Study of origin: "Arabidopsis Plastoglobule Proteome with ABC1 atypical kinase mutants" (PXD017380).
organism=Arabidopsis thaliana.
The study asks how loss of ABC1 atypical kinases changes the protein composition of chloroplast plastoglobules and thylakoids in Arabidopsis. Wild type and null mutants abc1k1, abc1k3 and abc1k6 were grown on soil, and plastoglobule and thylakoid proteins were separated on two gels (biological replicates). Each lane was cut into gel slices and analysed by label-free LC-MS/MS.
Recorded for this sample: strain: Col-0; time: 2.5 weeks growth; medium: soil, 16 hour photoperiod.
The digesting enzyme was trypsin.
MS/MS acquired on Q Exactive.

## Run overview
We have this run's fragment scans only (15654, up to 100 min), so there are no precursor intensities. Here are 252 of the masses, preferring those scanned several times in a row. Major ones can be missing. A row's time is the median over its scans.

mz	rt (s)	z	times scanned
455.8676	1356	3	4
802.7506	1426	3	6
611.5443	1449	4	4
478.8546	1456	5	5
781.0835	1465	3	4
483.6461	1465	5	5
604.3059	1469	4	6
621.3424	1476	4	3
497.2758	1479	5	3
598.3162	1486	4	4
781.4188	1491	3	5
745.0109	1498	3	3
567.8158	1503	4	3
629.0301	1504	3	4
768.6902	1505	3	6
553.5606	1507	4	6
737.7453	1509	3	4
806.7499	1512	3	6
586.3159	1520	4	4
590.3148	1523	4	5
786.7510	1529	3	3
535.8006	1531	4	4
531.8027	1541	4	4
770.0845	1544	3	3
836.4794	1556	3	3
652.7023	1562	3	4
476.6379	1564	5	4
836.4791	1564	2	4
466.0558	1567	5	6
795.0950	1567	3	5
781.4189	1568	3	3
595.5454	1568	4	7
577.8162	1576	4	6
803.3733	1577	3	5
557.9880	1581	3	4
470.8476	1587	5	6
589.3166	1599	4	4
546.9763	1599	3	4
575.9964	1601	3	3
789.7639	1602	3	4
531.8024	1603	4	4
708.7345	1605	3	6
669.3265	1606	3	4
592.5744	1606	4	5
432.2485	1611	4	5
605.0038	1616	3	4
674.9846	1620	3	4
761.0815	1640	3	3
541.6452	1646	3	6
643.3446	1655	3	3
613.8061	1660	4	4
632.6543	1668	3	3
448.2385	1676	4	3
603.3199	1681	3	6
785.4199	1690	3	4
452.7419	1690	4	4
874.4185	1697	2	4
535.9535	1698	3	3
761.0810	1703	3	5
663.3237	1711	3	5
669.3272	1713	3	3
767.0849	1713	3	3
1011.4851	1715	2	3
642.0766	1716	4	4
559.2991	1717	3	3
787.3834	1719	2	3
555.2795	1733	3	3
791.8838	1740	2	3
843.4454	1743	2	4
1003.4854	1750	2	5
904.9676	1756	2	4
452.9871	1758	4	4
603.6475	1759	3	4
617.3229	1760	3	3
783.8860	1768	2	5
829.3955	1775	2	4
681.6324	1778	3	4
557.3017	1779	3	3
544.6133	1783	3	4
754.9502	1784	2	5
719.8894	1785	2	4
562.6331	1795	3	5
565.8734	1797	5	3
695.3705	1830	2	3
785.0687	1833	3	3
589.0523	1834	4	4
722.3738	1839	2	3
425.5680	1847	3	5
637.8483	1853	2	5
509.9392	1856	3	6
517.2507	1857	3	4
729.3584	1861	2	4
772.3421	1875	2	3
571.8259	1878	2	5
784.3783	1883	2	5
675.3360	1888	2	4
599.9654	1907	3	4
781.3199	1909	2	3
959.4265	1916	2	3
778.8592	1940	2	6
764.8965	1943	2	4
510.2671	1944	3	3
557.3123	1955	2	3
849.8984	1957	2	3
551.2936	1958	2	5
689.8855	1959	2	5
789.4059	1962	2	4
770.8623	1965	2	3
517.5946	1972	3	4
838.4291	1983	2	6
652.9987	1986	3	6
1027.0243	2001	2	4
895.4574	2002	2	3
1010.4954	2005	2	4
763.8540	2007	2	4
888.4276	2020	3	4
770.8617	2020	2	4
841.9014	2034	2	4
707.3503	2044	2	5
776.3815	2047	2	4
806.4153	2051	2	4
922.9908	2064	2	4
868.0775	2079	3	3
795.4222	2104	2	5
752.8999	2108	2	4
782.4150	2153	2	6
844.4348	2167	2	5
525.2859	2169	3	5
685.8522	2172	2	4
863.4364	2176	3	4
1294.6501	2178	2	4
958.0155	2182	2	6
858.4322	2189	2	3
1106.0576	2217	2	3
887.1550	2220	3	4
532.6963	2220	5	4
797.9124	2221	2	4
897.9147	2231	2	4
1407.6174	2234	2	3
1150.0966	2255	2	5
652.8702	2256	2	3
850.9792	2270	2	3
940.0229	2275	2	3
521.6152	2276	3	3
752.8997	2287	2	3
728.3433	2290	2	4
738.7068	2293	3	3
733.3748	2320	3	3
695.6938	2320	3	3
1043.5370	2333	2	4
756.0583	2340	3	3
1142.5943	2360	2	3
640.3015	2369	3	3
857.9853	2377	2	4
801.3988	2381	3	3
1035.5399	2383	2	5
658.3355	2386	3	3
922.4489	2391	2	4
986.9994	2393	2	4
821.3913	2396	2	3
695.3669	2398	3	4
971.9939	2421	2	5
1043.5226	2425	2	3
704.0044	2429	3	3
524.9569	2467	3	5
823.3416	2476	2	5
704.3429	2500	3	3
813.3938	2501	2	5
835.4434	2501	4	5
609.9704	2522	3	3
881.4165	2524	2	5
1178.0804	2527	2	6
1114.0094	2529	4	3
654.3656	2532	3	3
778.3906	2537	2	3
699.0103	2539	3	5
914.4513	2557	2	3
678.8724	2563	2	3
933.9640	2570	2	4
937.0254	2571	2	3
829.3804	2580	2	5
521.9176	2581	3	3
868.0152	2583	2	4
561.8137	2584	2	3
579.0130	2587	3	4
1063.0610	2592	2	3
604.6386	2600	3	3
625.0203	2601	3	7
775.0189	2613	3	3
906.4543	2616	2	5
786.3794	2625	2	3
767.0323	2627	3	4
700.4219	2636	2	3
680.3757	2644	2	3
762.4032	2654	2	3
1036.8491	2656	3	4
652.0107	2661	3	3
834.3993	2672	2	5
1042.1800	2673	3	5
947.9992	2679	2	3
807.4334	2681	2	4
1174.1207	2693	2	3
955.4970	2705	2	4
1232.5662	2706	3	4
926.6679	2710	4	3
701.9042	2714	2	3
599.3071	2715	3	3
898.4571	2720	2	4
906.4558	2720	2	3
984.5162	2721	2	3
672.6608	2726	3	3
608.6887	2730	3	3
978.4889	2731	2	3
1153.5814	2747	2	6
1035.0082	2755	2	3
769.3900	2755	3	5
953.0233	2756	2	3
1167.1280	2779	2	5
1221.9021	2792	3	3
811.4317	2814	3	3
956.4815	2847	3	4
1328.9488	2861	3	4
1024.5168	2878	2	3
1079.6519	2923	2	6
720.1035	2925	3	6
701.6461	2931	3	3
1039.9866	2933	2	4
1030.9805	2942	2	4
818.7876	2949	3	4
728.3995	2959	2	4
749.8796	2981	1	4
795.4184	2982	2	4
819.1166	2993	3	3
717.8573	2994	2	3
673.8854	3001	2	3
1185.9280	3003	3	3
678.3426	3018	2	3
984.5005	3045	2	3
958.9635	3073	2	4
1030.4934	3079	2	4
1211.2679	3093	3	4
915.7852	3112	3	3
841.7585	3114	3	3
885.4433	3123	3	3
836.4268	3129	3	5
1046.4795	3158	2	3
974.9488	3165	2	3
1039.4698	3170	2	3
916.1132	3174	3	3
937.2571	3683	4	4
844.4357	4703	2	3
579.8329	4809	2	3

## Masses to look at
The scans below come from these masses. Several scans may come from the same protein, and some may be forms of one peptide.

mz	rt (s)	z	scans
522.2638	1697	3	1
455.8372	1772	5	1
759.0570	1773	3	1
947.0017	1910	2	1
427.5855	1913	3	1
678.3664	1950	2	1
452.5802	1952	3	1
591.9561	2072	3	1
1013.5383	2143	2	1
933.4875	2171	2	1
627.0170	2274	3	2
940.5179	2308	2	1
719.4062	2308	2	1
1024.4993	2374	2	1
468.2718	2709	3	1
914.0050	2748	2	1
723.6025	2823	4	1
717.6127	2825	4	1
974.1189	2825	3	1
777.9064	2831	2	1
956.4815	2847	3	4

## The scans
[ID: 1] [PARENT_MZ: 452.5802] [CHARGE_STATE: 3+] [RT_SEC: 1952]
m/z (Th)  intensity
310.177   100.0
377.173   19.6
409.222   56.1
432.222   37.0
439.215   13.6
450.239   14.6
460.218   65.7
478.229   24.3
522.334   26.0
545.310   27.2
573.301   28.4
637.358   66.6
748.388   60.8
Putative peptide: EKGYLQDLVYK (90%)
Interpreted peaks: y2 = 310.177; b4-H2O = 460.218; b4 = 478.229; y4 = 522.334; b5-H2O = 573.301; y5 = 637.358; y6-NH3 = 748.388

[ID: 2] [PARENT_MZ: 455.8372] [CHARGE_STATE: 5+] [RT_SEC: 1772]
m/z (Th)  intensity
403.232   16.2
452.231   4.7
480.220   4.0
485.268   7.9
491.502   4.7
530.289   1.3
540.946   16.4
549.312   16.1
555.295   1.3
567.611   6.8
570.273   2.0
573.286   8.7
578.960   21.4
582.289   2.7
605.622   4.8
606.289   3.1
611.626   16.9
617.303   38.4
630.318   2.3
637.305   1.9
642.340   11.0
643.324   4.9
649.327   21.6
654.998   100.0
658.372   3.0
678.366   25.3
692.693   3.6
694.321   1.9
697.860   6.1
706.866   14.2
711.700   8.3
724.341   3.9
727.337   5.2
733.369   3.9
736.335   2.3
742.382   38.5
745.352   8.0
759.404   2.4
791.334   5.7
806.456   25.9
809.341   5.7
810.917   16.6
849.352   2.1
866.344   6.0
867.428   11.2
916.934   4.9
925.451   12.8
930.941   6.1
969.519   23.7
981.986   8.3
Putative peptide: AAGILDNHAEGEKYKENFLR (99%)
Interpreted peaks: prec-H2O^5 = 452.231; int(LDNH) = 480.220; y7^2 = 485.268; y13^3 = 540.946; y4 = 549.312; y14^3 = 578.960; y15^3 = 617.303; y10^2 = 642.340; y16^3 = 654.998; y5 = 678.366; y17^3 = 692.693; y11-H2O^2 = 697.860; y11^2 = 706.866; y18^3 = 711.700; y12^2 = 742.382; y6 = 806.456; y13^2 = 810.917; y15-NH3^2 = 916.934; y15^2 = 925.451; y7 = 969.519; y16^2 = 981.986

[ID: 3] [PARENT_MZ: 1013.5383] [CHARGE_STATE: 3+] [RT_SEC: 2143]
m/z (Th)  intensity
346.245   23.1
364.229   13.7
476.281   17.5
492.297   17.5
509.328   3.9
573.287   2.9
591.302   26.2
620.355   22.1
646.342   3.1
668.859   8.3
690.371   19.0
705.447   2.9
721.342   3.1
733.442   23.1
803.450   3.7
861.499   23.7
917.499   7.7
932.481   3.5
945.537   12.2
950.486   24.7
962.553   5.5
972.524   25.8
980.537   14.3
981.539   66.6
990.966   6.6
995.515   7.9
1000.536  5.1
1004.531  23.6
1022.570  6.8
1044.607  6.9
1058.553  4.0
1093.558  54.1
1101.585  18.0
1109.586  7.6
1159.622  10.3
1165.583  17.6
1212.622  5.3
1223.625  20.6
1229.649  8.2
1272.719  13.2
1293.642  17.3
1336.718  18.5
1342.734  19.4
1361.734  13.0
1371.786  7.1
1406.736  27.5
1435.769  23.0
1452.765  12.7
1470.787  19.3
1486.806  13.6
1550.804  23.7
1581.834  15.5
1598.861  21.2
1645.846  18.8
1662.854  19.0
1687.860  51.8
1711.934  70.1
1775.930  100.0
Putative peptide: none found
Several fragments fit a peptide of similar m/z: HILQQLQTM[+15.9949]NIVDLDTK [z=2] - y5 = 591.302; b5 = 620.355; y6 = 690.371; y7 = 803.450; b7 = 861.499; y8 = 917.499; y10 = 1165.583; b10 = 1223.625; y11 = 1293.642; b12 = 1435.769; b13 = 1550.804; y15 = 1775.930

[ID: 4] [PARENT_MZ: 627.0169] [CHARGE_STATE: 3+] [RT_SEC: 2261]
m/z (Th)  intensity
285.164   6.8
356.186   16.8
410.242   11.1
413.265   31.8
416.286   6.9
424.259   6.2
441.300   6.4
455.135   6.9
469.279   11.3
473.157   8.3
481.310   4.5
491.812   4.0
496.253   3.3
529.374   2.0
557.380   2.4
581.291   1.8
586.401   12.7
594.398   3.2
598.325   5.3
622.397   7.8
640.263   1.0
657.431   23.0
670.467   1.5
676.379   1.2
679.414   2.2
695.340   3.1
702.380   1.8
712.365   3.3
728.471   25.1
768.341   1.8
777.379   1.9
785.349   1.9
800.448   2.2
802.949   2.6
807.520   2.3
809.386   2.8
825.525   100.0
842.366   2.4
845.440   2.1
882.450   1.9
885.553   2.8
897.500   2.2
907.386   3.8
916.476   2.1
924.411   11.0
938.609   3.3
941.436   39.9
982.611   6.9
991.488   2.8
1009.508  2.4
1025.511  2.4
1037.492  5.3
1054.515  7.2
Putative peptide: VGQAIENNDLPAAGLVLGK (99%)
Interpreted peaks: int(PAAGL) = 410.242; y9^2 = 413.265; y4 = 416.286; b5 = 469.279; y5 = 529.374; b6-NH3 = 581.291; y6 = 586.401; b6 = 598.325; y7 = 657.431; b7-NH3 = 695.340; b7 = 712.365; y8 = 728.471; b8-NH3 = 809.386; y9 = 825.525; b9-NH3 = 924.411; y10 = 938.609; b9 = 941.436; b10-NH3 = 1037.492; b10 = 1054.515

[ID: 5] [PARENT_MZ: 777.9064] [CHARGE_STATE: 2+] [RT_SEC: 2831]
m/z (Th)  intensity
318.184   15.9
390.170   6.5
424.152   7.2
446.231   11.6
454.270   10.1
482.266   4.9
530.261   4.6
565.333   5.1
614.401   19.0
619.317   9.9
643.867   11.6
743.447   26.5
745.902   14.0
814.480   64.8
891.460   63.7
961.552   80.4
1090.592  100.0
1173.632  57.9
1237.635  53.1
Putative peptide: GFIM[+15.9949]EFAENLVLR (99%)
Interpreted peaks: b3 = 318.184; int(IM[+15.9949]E) = 390.170; int(M[+15.9949]EF) = 424.152; b5-CH4SO = 530.261; y5 = 614.401; y10^2 = 619.317; y6 = 743.447; prec-CH4SO^2 = 745.902; y7 = 814.480; y8 = 961.552; y9 = 1090.592; y10-CH4SO = 1173.632; y10 = 1237.635

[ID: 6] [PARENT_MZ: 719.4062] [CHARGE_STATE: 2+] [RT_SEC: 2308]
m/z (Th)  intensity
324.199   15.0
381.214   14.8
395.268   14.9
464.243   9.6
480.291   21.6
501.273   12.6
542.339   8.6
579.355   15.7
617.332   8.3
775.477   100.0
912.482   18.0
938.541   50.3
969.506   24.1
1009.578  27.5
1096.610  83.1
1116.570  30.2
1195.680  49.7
Putative peptide: EIVSAYPVVVFSK (99%)
Interpreted peaks: y3 = 381.214; int(PVVV) = 395.268; int(PVVVF) = 542.339; y5 = 579.355; y7 = 775.477; y8 = 938.541; y9 = 1009.578; y10 = 1096.610; y11 = 1195.680

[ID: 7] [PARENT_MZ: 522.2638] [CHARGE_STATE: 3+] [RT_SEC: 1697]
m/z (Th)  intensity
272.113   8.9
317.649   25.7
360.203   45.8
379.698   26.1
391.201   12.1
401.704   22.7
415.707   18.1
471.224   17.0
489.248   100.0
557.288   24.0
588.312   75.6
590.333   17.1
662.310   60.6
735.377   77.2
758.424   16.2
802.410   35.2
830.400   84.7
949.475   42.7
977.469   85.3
Putative peptide: AYRPC[+71.0371]PAFVEAGGR (35%)
Interpreted peaks: y4 = 360.203; b3 = 391.201; b7^2 = 415.707; y5-H2O = 471.224; y5 = 489.248; y6 = 588.312; b5 = 662.310; y7 = 735.377; a7 = 802.410; b7 = 830.400; a8 = 949.475; b8 = 977.469

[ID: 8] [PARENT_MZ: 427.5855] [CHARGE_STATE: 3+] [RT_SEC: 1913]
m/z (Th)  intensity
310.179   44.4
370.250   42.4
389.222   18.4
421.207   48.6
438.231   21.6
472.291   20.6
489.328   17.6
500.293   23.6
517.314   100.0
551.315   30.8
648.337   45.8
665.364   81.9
Putative peptide: KLQFVNLQYK (99%)
Interpreted peaks: y2 = 310.179; b3 = 370.250; int(LQF) = 389.222; y3-NH3 = 421.207; y3 = 438.231; b4-NH3 = 500.293; b4 = 517.314; y4 = 551.315; y5-NH3 = 648.337; y5 = 665.364

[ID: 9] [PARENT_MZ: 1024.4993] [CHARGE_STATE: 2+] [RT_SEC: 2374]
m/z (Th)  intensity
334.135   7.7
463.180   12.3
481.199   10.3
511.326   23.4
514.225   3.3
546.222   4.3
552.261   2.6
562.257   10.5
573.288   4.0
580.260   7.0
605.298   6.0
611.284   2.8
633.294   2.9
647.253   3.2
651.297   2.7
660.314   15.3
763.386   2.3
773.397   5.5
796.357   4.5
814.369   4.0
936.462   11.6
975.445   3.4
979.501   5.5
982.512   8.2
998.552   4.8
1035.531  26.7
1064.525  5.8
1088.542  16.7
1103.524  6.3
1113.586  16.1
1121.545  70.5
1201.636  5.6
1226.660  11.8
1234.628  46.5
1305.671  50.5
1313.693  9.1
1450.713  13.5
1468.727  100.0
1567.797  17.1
Putative peptide: SYTEVYALGQYISMSAHK (99%)
Interpreted peaks: b3-H2O = 334.135; b4-H2O = 463.180; b4 = 481.199; y10-H2O^2 = 552.261; b5-H2O = 562.257; y5 = 573.288; b5 = 580.260; y6 = 660.314; y7 = 773.397; b7-H2O = 796.357; b7 = 814.369; y8 = 936.462; y9 = 1064.525; y10-H2O = 1103.524; y10 = 1121.545; y11 = 1234.628; y12 = 1305.671; y13-H2O = 1450.713; y13 = 1468.727; y14 = 1567.797

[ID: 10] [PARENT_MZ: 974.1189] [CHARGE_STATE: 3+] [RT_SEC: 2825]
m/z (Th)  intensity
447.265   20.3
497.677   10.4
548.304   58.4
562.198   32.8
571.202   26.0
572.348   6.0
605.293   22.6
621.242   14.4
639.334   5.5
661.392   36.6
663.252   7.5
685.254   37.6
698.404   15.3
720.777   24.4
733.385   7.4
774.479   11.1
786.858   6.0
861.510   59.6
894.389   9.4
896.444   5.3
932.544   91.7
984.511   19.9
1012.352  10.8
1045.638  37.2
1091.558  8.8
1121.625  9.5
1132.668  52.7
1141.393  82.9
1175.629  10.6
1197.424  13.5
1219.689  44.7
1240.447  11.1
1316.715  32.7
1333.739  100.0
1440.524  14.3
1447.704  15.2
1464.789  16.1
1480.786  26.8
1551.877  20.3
Putative peptide: LSTSPEENTEVEAFNSSLASLITSVNK, carrying an iron(III) ion in place of three protons (+52.911 Da) at an undetermined site (90%)
Interpreted peaks: y4 = 447.265; y5 = 548.304; y6 = 661.392; y7 = 774.479; y8 = 861.510; y9 = 932.544; b9 = 1012.352; y10 = 1045.638; y11 = 1132.668; b10 = 1141.393; y12 = 1219.689; b11 = 1240.447; y13-NH3 = 1316.715; y13 = 1333.739; b13 = 1440.524; y14 = 1480.786; y15 = 1551.877

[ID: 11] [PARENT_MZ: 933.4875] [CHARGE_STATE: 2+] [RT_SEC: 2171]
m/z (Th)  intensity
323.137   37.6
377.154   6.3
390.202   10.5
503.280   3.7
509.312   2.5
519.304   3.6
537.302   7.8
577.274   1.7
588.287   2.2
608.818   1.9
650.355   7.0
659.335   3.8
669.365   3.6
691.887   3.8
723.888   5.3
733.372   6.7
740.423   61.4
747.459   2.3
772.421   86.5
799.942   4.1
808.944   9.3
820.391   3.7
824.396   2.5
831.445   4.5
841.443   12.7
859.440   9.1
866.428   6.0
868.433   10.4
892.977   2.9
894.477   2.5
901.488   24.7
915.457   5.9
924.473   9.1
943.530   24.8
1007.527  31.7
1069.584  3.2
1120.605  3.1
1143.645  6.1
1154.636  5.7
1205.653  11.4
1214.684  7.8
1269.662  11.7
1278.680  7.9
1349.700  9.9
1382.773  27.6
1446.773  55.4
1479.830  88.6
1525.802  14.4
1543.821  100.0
Putative peptide: ANHPPAASLPLM[+15.9949]FIDGAK (99%)
Interpreted peaks: y4 = 390.202; y5 = 503.280; int(PPAASL) = 537.302; b6 = 588.287; b12^2 = 608.818; y6 = 650.355; b7 = 659.335; y14-CH4SO^2 = 691.887; y14^2 = 723.888; y15^2 = 772.421; a9 = 831.445; b9-H2O = 841.443; b9 = 859.440; prec-CH4SO^2 = 901.488; prec-H2O^2 = 924.473; y9-CH4SO = 943.530; y9 = 1007.527; b11 = 1069.584; y10 = 1120.605; y11-CH4SO = 1143.645; y12-CH4SO = 1214.684; y12 = 1278.680; y13 = 1349.700; y14-CH4SO = 1382.773; y14 = 1446.773; y15-CH4SO = 1479.830; y15-H2O = 1525.802; y15 = 1543.821

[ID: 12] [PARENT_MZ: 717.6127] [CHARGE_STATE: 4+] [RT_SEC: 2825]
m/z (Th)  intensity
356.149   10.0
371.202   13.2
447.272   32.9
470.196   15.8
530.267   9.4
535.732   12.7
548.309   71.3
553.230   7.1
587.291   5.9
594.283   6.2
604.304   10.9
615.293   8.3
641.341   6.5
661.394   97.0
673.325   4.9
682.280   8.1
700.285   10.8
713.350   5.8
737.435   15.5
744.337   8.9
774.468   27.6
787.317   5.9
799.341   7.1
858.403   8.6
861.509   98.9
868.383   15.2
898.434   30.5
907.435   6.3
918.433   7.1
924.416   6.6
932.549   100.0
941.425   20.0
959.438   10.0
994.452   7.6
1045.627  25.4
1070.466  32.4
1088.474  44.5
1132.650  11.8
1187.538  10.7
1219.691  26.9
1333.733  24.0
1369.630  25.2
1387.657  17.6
Compared with scan 10, the neutral mass is about 52.91 Da lighter. Shared peaks include scan 10's y6, y7, y8, y9, y10, y11, y12 and y13. Moved by the same mass: scan 10's b9 to 959.438, b10 to 1088.474, b11 to 1187.538.
Putative peptide: LSTSPEENTEVEAFNSSLASLITSVNK (99%)
Interpreted peaks: y5 = 548.309; b6 = 615.293; y6 = 661.394; prec-NH3^4 = 713.350; b7 = 744.337; y7 = 774.468; y8 = 861.509; y9 = 932.549; b9-H2O = 941.425; b9 = 959.438; y10 = 1045.627; b10-H2O = 1070.466; b10 = 1088.474; y11 = 1132.650; b11 = 1187.538; y12 = 1219.691; y13 = 1333.733; b13-H2O = 1369.630

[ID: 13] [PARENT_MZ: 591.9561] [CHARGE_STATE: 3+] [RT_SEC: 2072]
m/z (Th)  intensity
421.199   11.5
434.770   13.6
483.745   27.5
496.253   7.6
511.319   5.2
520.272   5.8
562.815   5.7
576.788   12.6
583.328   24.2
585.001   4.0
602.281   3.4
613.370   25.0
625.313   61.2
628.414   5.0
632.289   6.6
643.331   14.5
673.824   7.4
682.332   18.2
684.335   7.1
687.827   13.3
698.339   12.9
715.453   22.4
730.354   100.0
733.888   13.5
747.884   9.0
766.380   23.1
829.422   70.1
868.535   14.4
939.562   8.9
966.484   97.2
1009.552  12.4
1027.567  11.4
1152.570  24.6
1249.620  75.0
Putative peptide: none found

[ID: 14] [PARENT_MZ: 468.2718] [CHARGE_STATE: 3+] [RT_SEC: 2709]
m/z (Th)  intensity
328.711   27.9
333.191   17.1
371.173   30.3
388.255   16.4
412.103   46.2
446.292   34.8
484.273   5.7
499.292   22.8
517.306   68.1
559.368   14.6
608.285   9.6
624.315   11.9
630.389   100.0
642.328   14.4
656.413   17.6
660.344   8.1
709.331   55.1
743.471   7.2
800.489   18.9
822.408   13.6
Putative peptide: WTTLTGLLEQLK (90%)
Interpreted peaks: b3-H2O = 371.173; y3 = 388.255; y4-H2O = 499.292; y4 = 517.306; y5 = 630.389; b6-H2O = 642.328; b6 = 660.344; y6 = 743.471; y7 = 800.489

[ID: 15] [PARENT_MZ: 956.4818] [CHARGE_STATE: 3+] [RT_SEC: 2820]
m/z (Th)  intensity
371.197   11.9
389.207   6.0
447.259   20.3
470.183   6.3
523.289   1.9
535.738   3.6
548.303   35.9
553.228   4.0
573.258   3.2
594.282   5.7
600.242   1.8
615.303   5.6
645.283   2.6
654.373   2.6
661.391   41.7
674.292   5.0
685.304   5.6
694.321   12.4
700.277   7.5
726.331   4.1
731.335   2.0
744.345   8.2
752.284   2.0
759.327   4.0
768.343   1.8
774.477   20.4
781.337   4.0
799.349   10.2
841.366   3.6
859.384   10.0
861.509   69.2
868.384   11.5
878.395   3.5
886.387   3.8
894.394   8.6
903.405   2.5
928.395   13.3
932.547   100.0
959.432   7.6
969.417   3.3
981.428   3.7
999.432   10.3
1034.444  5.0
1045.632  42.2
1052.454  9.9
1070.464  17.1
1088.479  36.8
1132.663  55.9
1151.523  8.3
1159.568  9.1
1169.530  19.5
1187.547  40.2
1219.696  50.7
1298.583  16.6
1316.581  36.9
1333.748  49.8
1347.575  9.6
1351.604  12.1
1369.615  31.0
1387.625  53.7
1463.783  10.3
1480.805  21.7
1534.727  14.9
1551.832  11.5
The same neutral mass as scan 12, in a different charge state and at about the same time. The peaks in common include that scan's y6, y7, y8, y9, y10, y11, y12 and y13.
Putative peptide: LSTSPEENTEVEAFNSSLASLITSVNK (99%)
Interpreted peaks: b4-H2O = 371.197; b4 = 389.207; y4 = 447.259; y5 = 548.303; b6 = 615.303; y6 = 661.391; int(PEENTE) = 700.277; b7-H2O = 726.331; b7 = 744.345; y7 = 774.477; b8-NH3 = 841.366; y8 = 861.509; y9 = 932.547; b9 = 959.432; y10 = 1045.632; b10-H2O = 1070.464; b10 = 1088.479; y11 = 1132.663; b11-H2O = 1169.530; b11 = 1187.547; y12 = 1219.696; b12-H2O = 1298.583; b12 = 1316.581; y13 = 1333.748; b13-H2O = 1369.615; b13 = 1387.625; y14-NH3 = 1463.783; y14 = 1480.805; y15 = 1551.832

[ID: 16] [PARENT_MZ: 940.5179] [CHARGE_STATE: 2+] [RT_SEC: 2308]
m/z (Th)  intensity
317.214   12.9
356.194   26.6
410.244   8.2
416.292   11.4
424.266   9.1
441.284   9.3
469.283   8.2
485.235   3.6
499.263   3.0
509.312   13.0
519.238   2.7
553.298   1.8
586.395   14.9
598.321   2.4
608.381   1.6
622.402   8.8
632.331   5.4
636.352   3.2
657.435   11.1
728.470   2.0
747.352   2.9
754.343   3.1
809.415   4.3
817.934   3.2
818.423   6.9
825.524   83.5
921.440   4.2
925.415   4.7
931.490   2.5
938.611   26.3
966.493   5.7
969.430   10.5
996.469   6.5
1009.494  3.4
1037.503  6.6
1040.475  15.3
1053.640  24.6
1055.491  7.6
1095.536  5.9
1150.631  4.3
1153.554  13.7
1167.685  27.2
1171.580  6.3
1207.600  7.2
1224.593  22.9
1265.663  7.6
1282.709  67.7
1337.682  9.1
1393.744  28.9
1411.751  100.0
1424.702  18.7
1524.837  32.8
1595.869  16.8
Against scan 4, this peptide measures about 0.99 Da heavier. The peaks in common include scan 4's b5, b6, y4, y6, y7, y8, y9 and y10. Moved by the same mass: that scan's b10 to 1055.491.
Putative peptide: VGQAIEN[+0.9840]NDLPAAGLVLGK (90%) / VGQAIENN[+0.9840]DLPAAGLVLGK (5%)
Positional isomers that this scan does not fully resolve.
Interpreted peaks (best match): y3 = 317.214; b4 = 356.194; int(PAAGL) = 410.244; y4 = 416.292; a5 = 441.284; b5 = 469.283; int(PAAGLV) = 509.312; y6 = 586.395; b6 = 598.321; y7 = 657.435; y8 = 728.470; y9 = 825.524; y10 = 938.611; b10-H2O = 1037.503; y11 = 1053.640; b10 = 1055.491; y12 = 1167.685; y13-NH3 = 1265.663; y13 = 1282.709; y14-H2O = 1393.744; y14 = 1411.751; y15 = 1524.837; y16 = 1595.869

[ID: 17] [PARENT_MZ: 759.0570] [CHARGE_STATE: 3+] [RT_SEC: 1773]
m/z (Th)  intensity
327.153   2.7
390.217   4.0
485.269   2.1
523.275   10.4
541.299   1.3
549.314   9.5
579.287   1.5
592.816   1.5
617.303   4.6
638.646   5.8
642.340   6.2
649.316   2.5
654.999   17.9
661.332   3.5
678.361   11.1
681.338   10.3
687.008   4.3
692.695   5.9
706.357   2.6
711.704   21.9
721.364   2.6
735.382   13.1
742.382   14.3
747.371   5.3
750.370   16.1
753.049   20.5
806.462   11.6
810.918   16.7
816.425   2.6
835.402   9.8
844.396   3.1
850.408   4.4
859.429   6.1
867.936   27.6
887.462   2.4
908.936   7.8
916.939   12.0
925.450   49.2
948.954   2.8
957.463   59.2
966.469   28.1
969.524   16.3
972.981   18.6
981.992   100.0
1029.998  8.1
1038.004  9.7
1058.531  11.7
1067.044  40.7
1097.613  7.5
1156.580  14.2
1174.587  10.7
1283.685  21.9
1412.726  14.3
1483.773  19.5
Same neutral mass as scan 2, at another charge and at about the same time. Recurring here: that scan's y7^2, y10^2, y12^2, y13^2, y15^2, y16^2, y17^3 and y18^3.
Putative peptide: AAGILDNHAEGEKYKENFLR (99%)
Interpreted peaks: y7^2 = 485.269; b6 = 541.299; y4 = 549.314; y10^2 = 642.340; y5-NH3 = 661.332; y5 = 678.361; y17^3 = 692.695; y18^3 = 711.704; y19^3 = 735.382; y12^2 = 742.382; prec-H2O^3 = 753.049; y6 = 806.462; y13^2 = 810.918; y14-NH3^2 = 859.429; y14^2 = 867.936; y15-NH3^2 = 916.939; y15^2 = 925.450; y7 = 969.524; y16-H2O^2 = 972.981; y16^2 = 981.992; y18-NH3^2 = 1058.531; y18^2 = 1067.044; y8 = 1097.613; y10 = 1283.685; y11 = 1412.726; y12 = 1483.773

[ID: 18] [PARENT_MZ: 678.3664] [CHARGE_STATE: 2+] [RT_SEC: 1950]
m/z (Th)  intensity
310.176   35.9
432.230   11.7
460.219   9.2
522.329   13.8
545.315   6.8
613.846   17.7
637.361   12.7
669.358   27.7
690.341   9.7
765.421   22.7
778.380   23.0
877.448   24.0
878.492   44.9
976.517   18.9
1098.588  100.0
The same neutral mass as scan 1, at another charge and at about the same time. Recurring here: scan 1's y2, y4 and y5.
Putative peptide: EKGYLQDLVYK (99%)
Interpreted peaks: y2 = 310.176; b4-H2O = 460.219; y4 = 522.329; y10^2 = 613.846; y5 = 637.361; prec-H2O^2 = 669.358; y6 = 765.421; y7 = 878.492; y9 = 1098.588

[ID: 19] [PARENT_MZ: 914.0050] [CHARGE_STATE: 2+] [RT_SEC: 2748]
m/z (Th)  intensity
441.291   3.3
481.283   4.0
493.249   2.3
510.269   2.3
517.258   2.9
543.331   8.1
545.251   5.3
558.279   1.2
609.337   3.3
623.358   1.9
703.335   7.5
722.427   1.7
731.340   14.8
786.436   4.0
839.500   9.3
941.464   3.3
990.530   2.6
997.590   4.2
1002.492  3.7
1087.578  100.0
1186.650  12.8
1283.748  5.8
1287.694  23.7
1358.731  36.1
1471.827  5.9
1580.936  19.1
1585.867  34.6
Putative peptide: IQGGIATVPGFGWWPIK (99%)
Interpreted peaks: y4 = 543.331; int(PGFGW) = 545.251; b7-H2O = 623.358; b8-H2O = 722.427; int(PGFGWW) = 731.340; y6 = 786.436; y8 = 990.530; y9 = 1087.578; y10 = 1186.650; y11 = 1287.694; y12 = 1358.731; y13 = 1471.827; y15 = 1585.867

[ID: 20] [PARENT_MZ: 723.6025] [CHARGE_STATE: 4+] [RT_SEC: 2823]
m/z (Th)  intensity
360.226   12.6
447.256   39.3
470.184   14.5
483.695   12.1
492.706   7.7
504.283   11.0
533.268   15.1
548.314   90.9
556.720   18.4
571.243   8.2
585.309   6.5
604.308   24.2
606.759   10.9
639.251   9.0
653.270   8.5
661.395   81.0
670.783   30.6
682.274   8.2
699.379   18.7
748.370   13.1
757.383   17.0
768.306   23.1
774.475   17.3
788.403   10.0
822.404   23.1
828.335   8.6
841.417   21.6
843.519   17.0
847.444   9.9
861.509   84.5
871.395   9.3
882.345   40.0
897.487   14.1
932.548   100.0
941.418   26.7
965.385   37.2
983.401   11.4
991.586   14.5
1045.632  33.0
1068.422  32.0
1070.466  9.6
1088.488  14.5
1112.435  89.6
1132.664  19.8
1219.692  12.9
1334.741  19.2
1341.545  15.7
Against scan 15, the neutral mass is about 23.96 Da heavier. Recurring here: that scan's y5, y6, y7, y8, y9, y10, y11 and y12. Shifted by that mass: that scan's b6 to 639.251, b7 to 768.306, b9 to 983.401, b10 to 1112.435.
Putative peptide: LSTSPEENTEVEAFNSSLASLITSVNK with an aluminium ion in place of three protons (+23.958 Da); the site is not settled (90%)
Interpreted peaks: y3 = 360.226; y4 = 447.256; y5 = 548.314; b6 = 639.251; y6 = 661.395; b7 = 768.306; y7 = 774.475; y8 = 861.509; b8 = 882.345; y9 = 932.548; b9-H2O = 965.385; b9 = 983.401; y10 = 1045.632; b10 = 1112.435; y11 = 1132.664; y12 = 1219.692

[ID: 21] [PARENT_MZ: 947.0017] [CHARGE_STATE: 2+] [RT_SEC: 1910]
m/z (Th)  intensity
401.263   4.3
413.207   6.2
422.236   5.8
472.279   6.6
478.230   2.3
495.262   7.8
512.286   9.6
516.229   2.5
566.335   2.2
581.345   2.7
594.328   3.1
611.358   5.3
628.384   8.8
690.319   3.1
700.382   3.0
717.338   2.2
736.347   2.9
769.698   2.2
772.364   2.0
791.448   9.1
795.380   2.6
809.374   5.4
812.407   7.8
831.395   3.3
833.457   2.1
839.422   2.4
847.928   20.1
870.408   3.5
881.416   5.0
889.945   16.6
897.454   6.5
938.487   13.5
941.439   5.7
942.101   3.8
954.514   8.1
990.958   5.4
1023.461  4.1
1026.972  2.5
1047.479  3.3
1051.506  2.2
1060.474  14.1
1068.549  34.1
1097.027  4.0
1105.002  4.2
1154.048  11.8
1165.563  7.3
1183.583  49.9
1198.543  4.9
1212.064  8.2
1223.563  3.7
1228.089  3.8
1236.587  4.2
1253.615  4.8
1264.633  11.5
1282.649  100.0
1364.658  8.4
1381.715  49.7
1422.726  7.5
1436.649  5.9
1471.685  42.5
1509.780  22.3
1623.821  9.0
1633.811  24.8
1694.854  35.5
Putative peptide: VVANQVVDNYYRPDLK (99%)
Interpreted peaks: y4 = 472.279; b5-NH3 = 495.262; b5 = 512.286; b6-NH3 = 594.328; b6 = 611.358; y5 = 628.384; y6 = 791.448; y13^2 = 812.407; y14-NH3^2 = 839.422; y14^2 = 847.928; y15^2 = 897.454; prec-NH3^2 = 938.487; y7 = 954.514; y8-NH3 = 1051.506; y8 = 1068.549; y9-H2O = 1165.563; y9 = 1183.583; y10-H2O = 1264.633; y10 = 1282.649; y11 = 1381.715; y12 = 1509.780; y13 = 1623.821; b14 = 1633.811; y14 = 1694.854

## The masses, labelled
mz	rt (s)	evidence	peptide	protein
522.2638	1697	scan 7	AYRPC[+71.0371]PAFVEAGGR (only a guess)	hypothetical protein (A0A7G2FHN1), if the peptide is right
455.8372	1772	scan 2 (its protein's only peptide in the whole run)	AAGILDNHAEGEKYKENFLR	B12D protein (A0A178V7L9) (rests on one peptide)
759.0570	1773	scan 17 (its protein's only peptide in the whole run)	AAGILDNHAEGEKYKENFLR	B12D protein (A0A178V7L9) (rests on one peptide)
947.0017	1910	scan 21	VVANQVVDNYYRPDLK	RPL28C
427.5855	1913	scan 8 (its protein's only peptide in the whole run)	KLQFVNLQYK	RPL28 (rests on one peptide)
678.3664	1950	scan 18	EKGYLQDLVYK	At4g02530
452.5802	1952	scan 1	EKGYLQDLVYK	At4g02530
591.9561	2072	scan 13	not assigned	-
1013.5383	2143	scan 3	not assigned	-
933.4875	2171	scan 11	ANHPPAASLPLM[+15.9949]FIDGAK	HPP transmembrane region domain-containing protein (Q8LAK4)
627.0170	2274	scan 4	VGQAIENNDLPAAGLVLGK	At4g02530
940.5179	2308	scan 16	VGQAIEN[+0.9840]NDLPAAGLVLGK (site uncertain)	At4g02530
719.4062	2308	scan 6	EIVSAYPVVVFSK	GRXC1
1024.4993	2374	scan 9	SYTEVYALGQYISMSAHK	rpl22
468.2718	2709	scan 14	WTTLTGLLEQLK	At4g02530
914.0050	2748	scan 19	IQGGIATVPGFGWWPIK	hypothetical protein (A0A7G2FHN1)
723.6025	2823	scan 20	LSTSPEENTEVEAFNSSLASLITSVNK with an aluminium ion in place of three protons (+23.958 Da) (unlocalised)	At4g02530
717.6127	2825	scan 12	LSTSPEENTEVEAFNSSLASLITSVNK	At4g02530
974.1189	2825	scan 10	LSTSPEENTEVEAFNSSLASLITSVNK + an iron(III) ion in place of three protons (+52.911 Da) (site open)	At4g02530
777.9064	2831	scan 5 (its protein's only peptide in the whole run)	GFIM[+15.9949]EFAENLVLR	hypothetical protein (A0A178W1I8) (rests on one peptide)
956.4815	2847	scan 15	LSTSPEENTEVEAFNSSLASLITSVNK	At4g02530

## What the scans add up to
- Scans 1, 4, 10, 12, 14, 15, 16, 18 and 20: 4 peptides of Thylakoid lumenal 16.5 kDa protein, chloroplastic (At4g02530, O22773). These scans cover residues 108-118, 122-140, 157-183 and 203-214 of its 216 residues.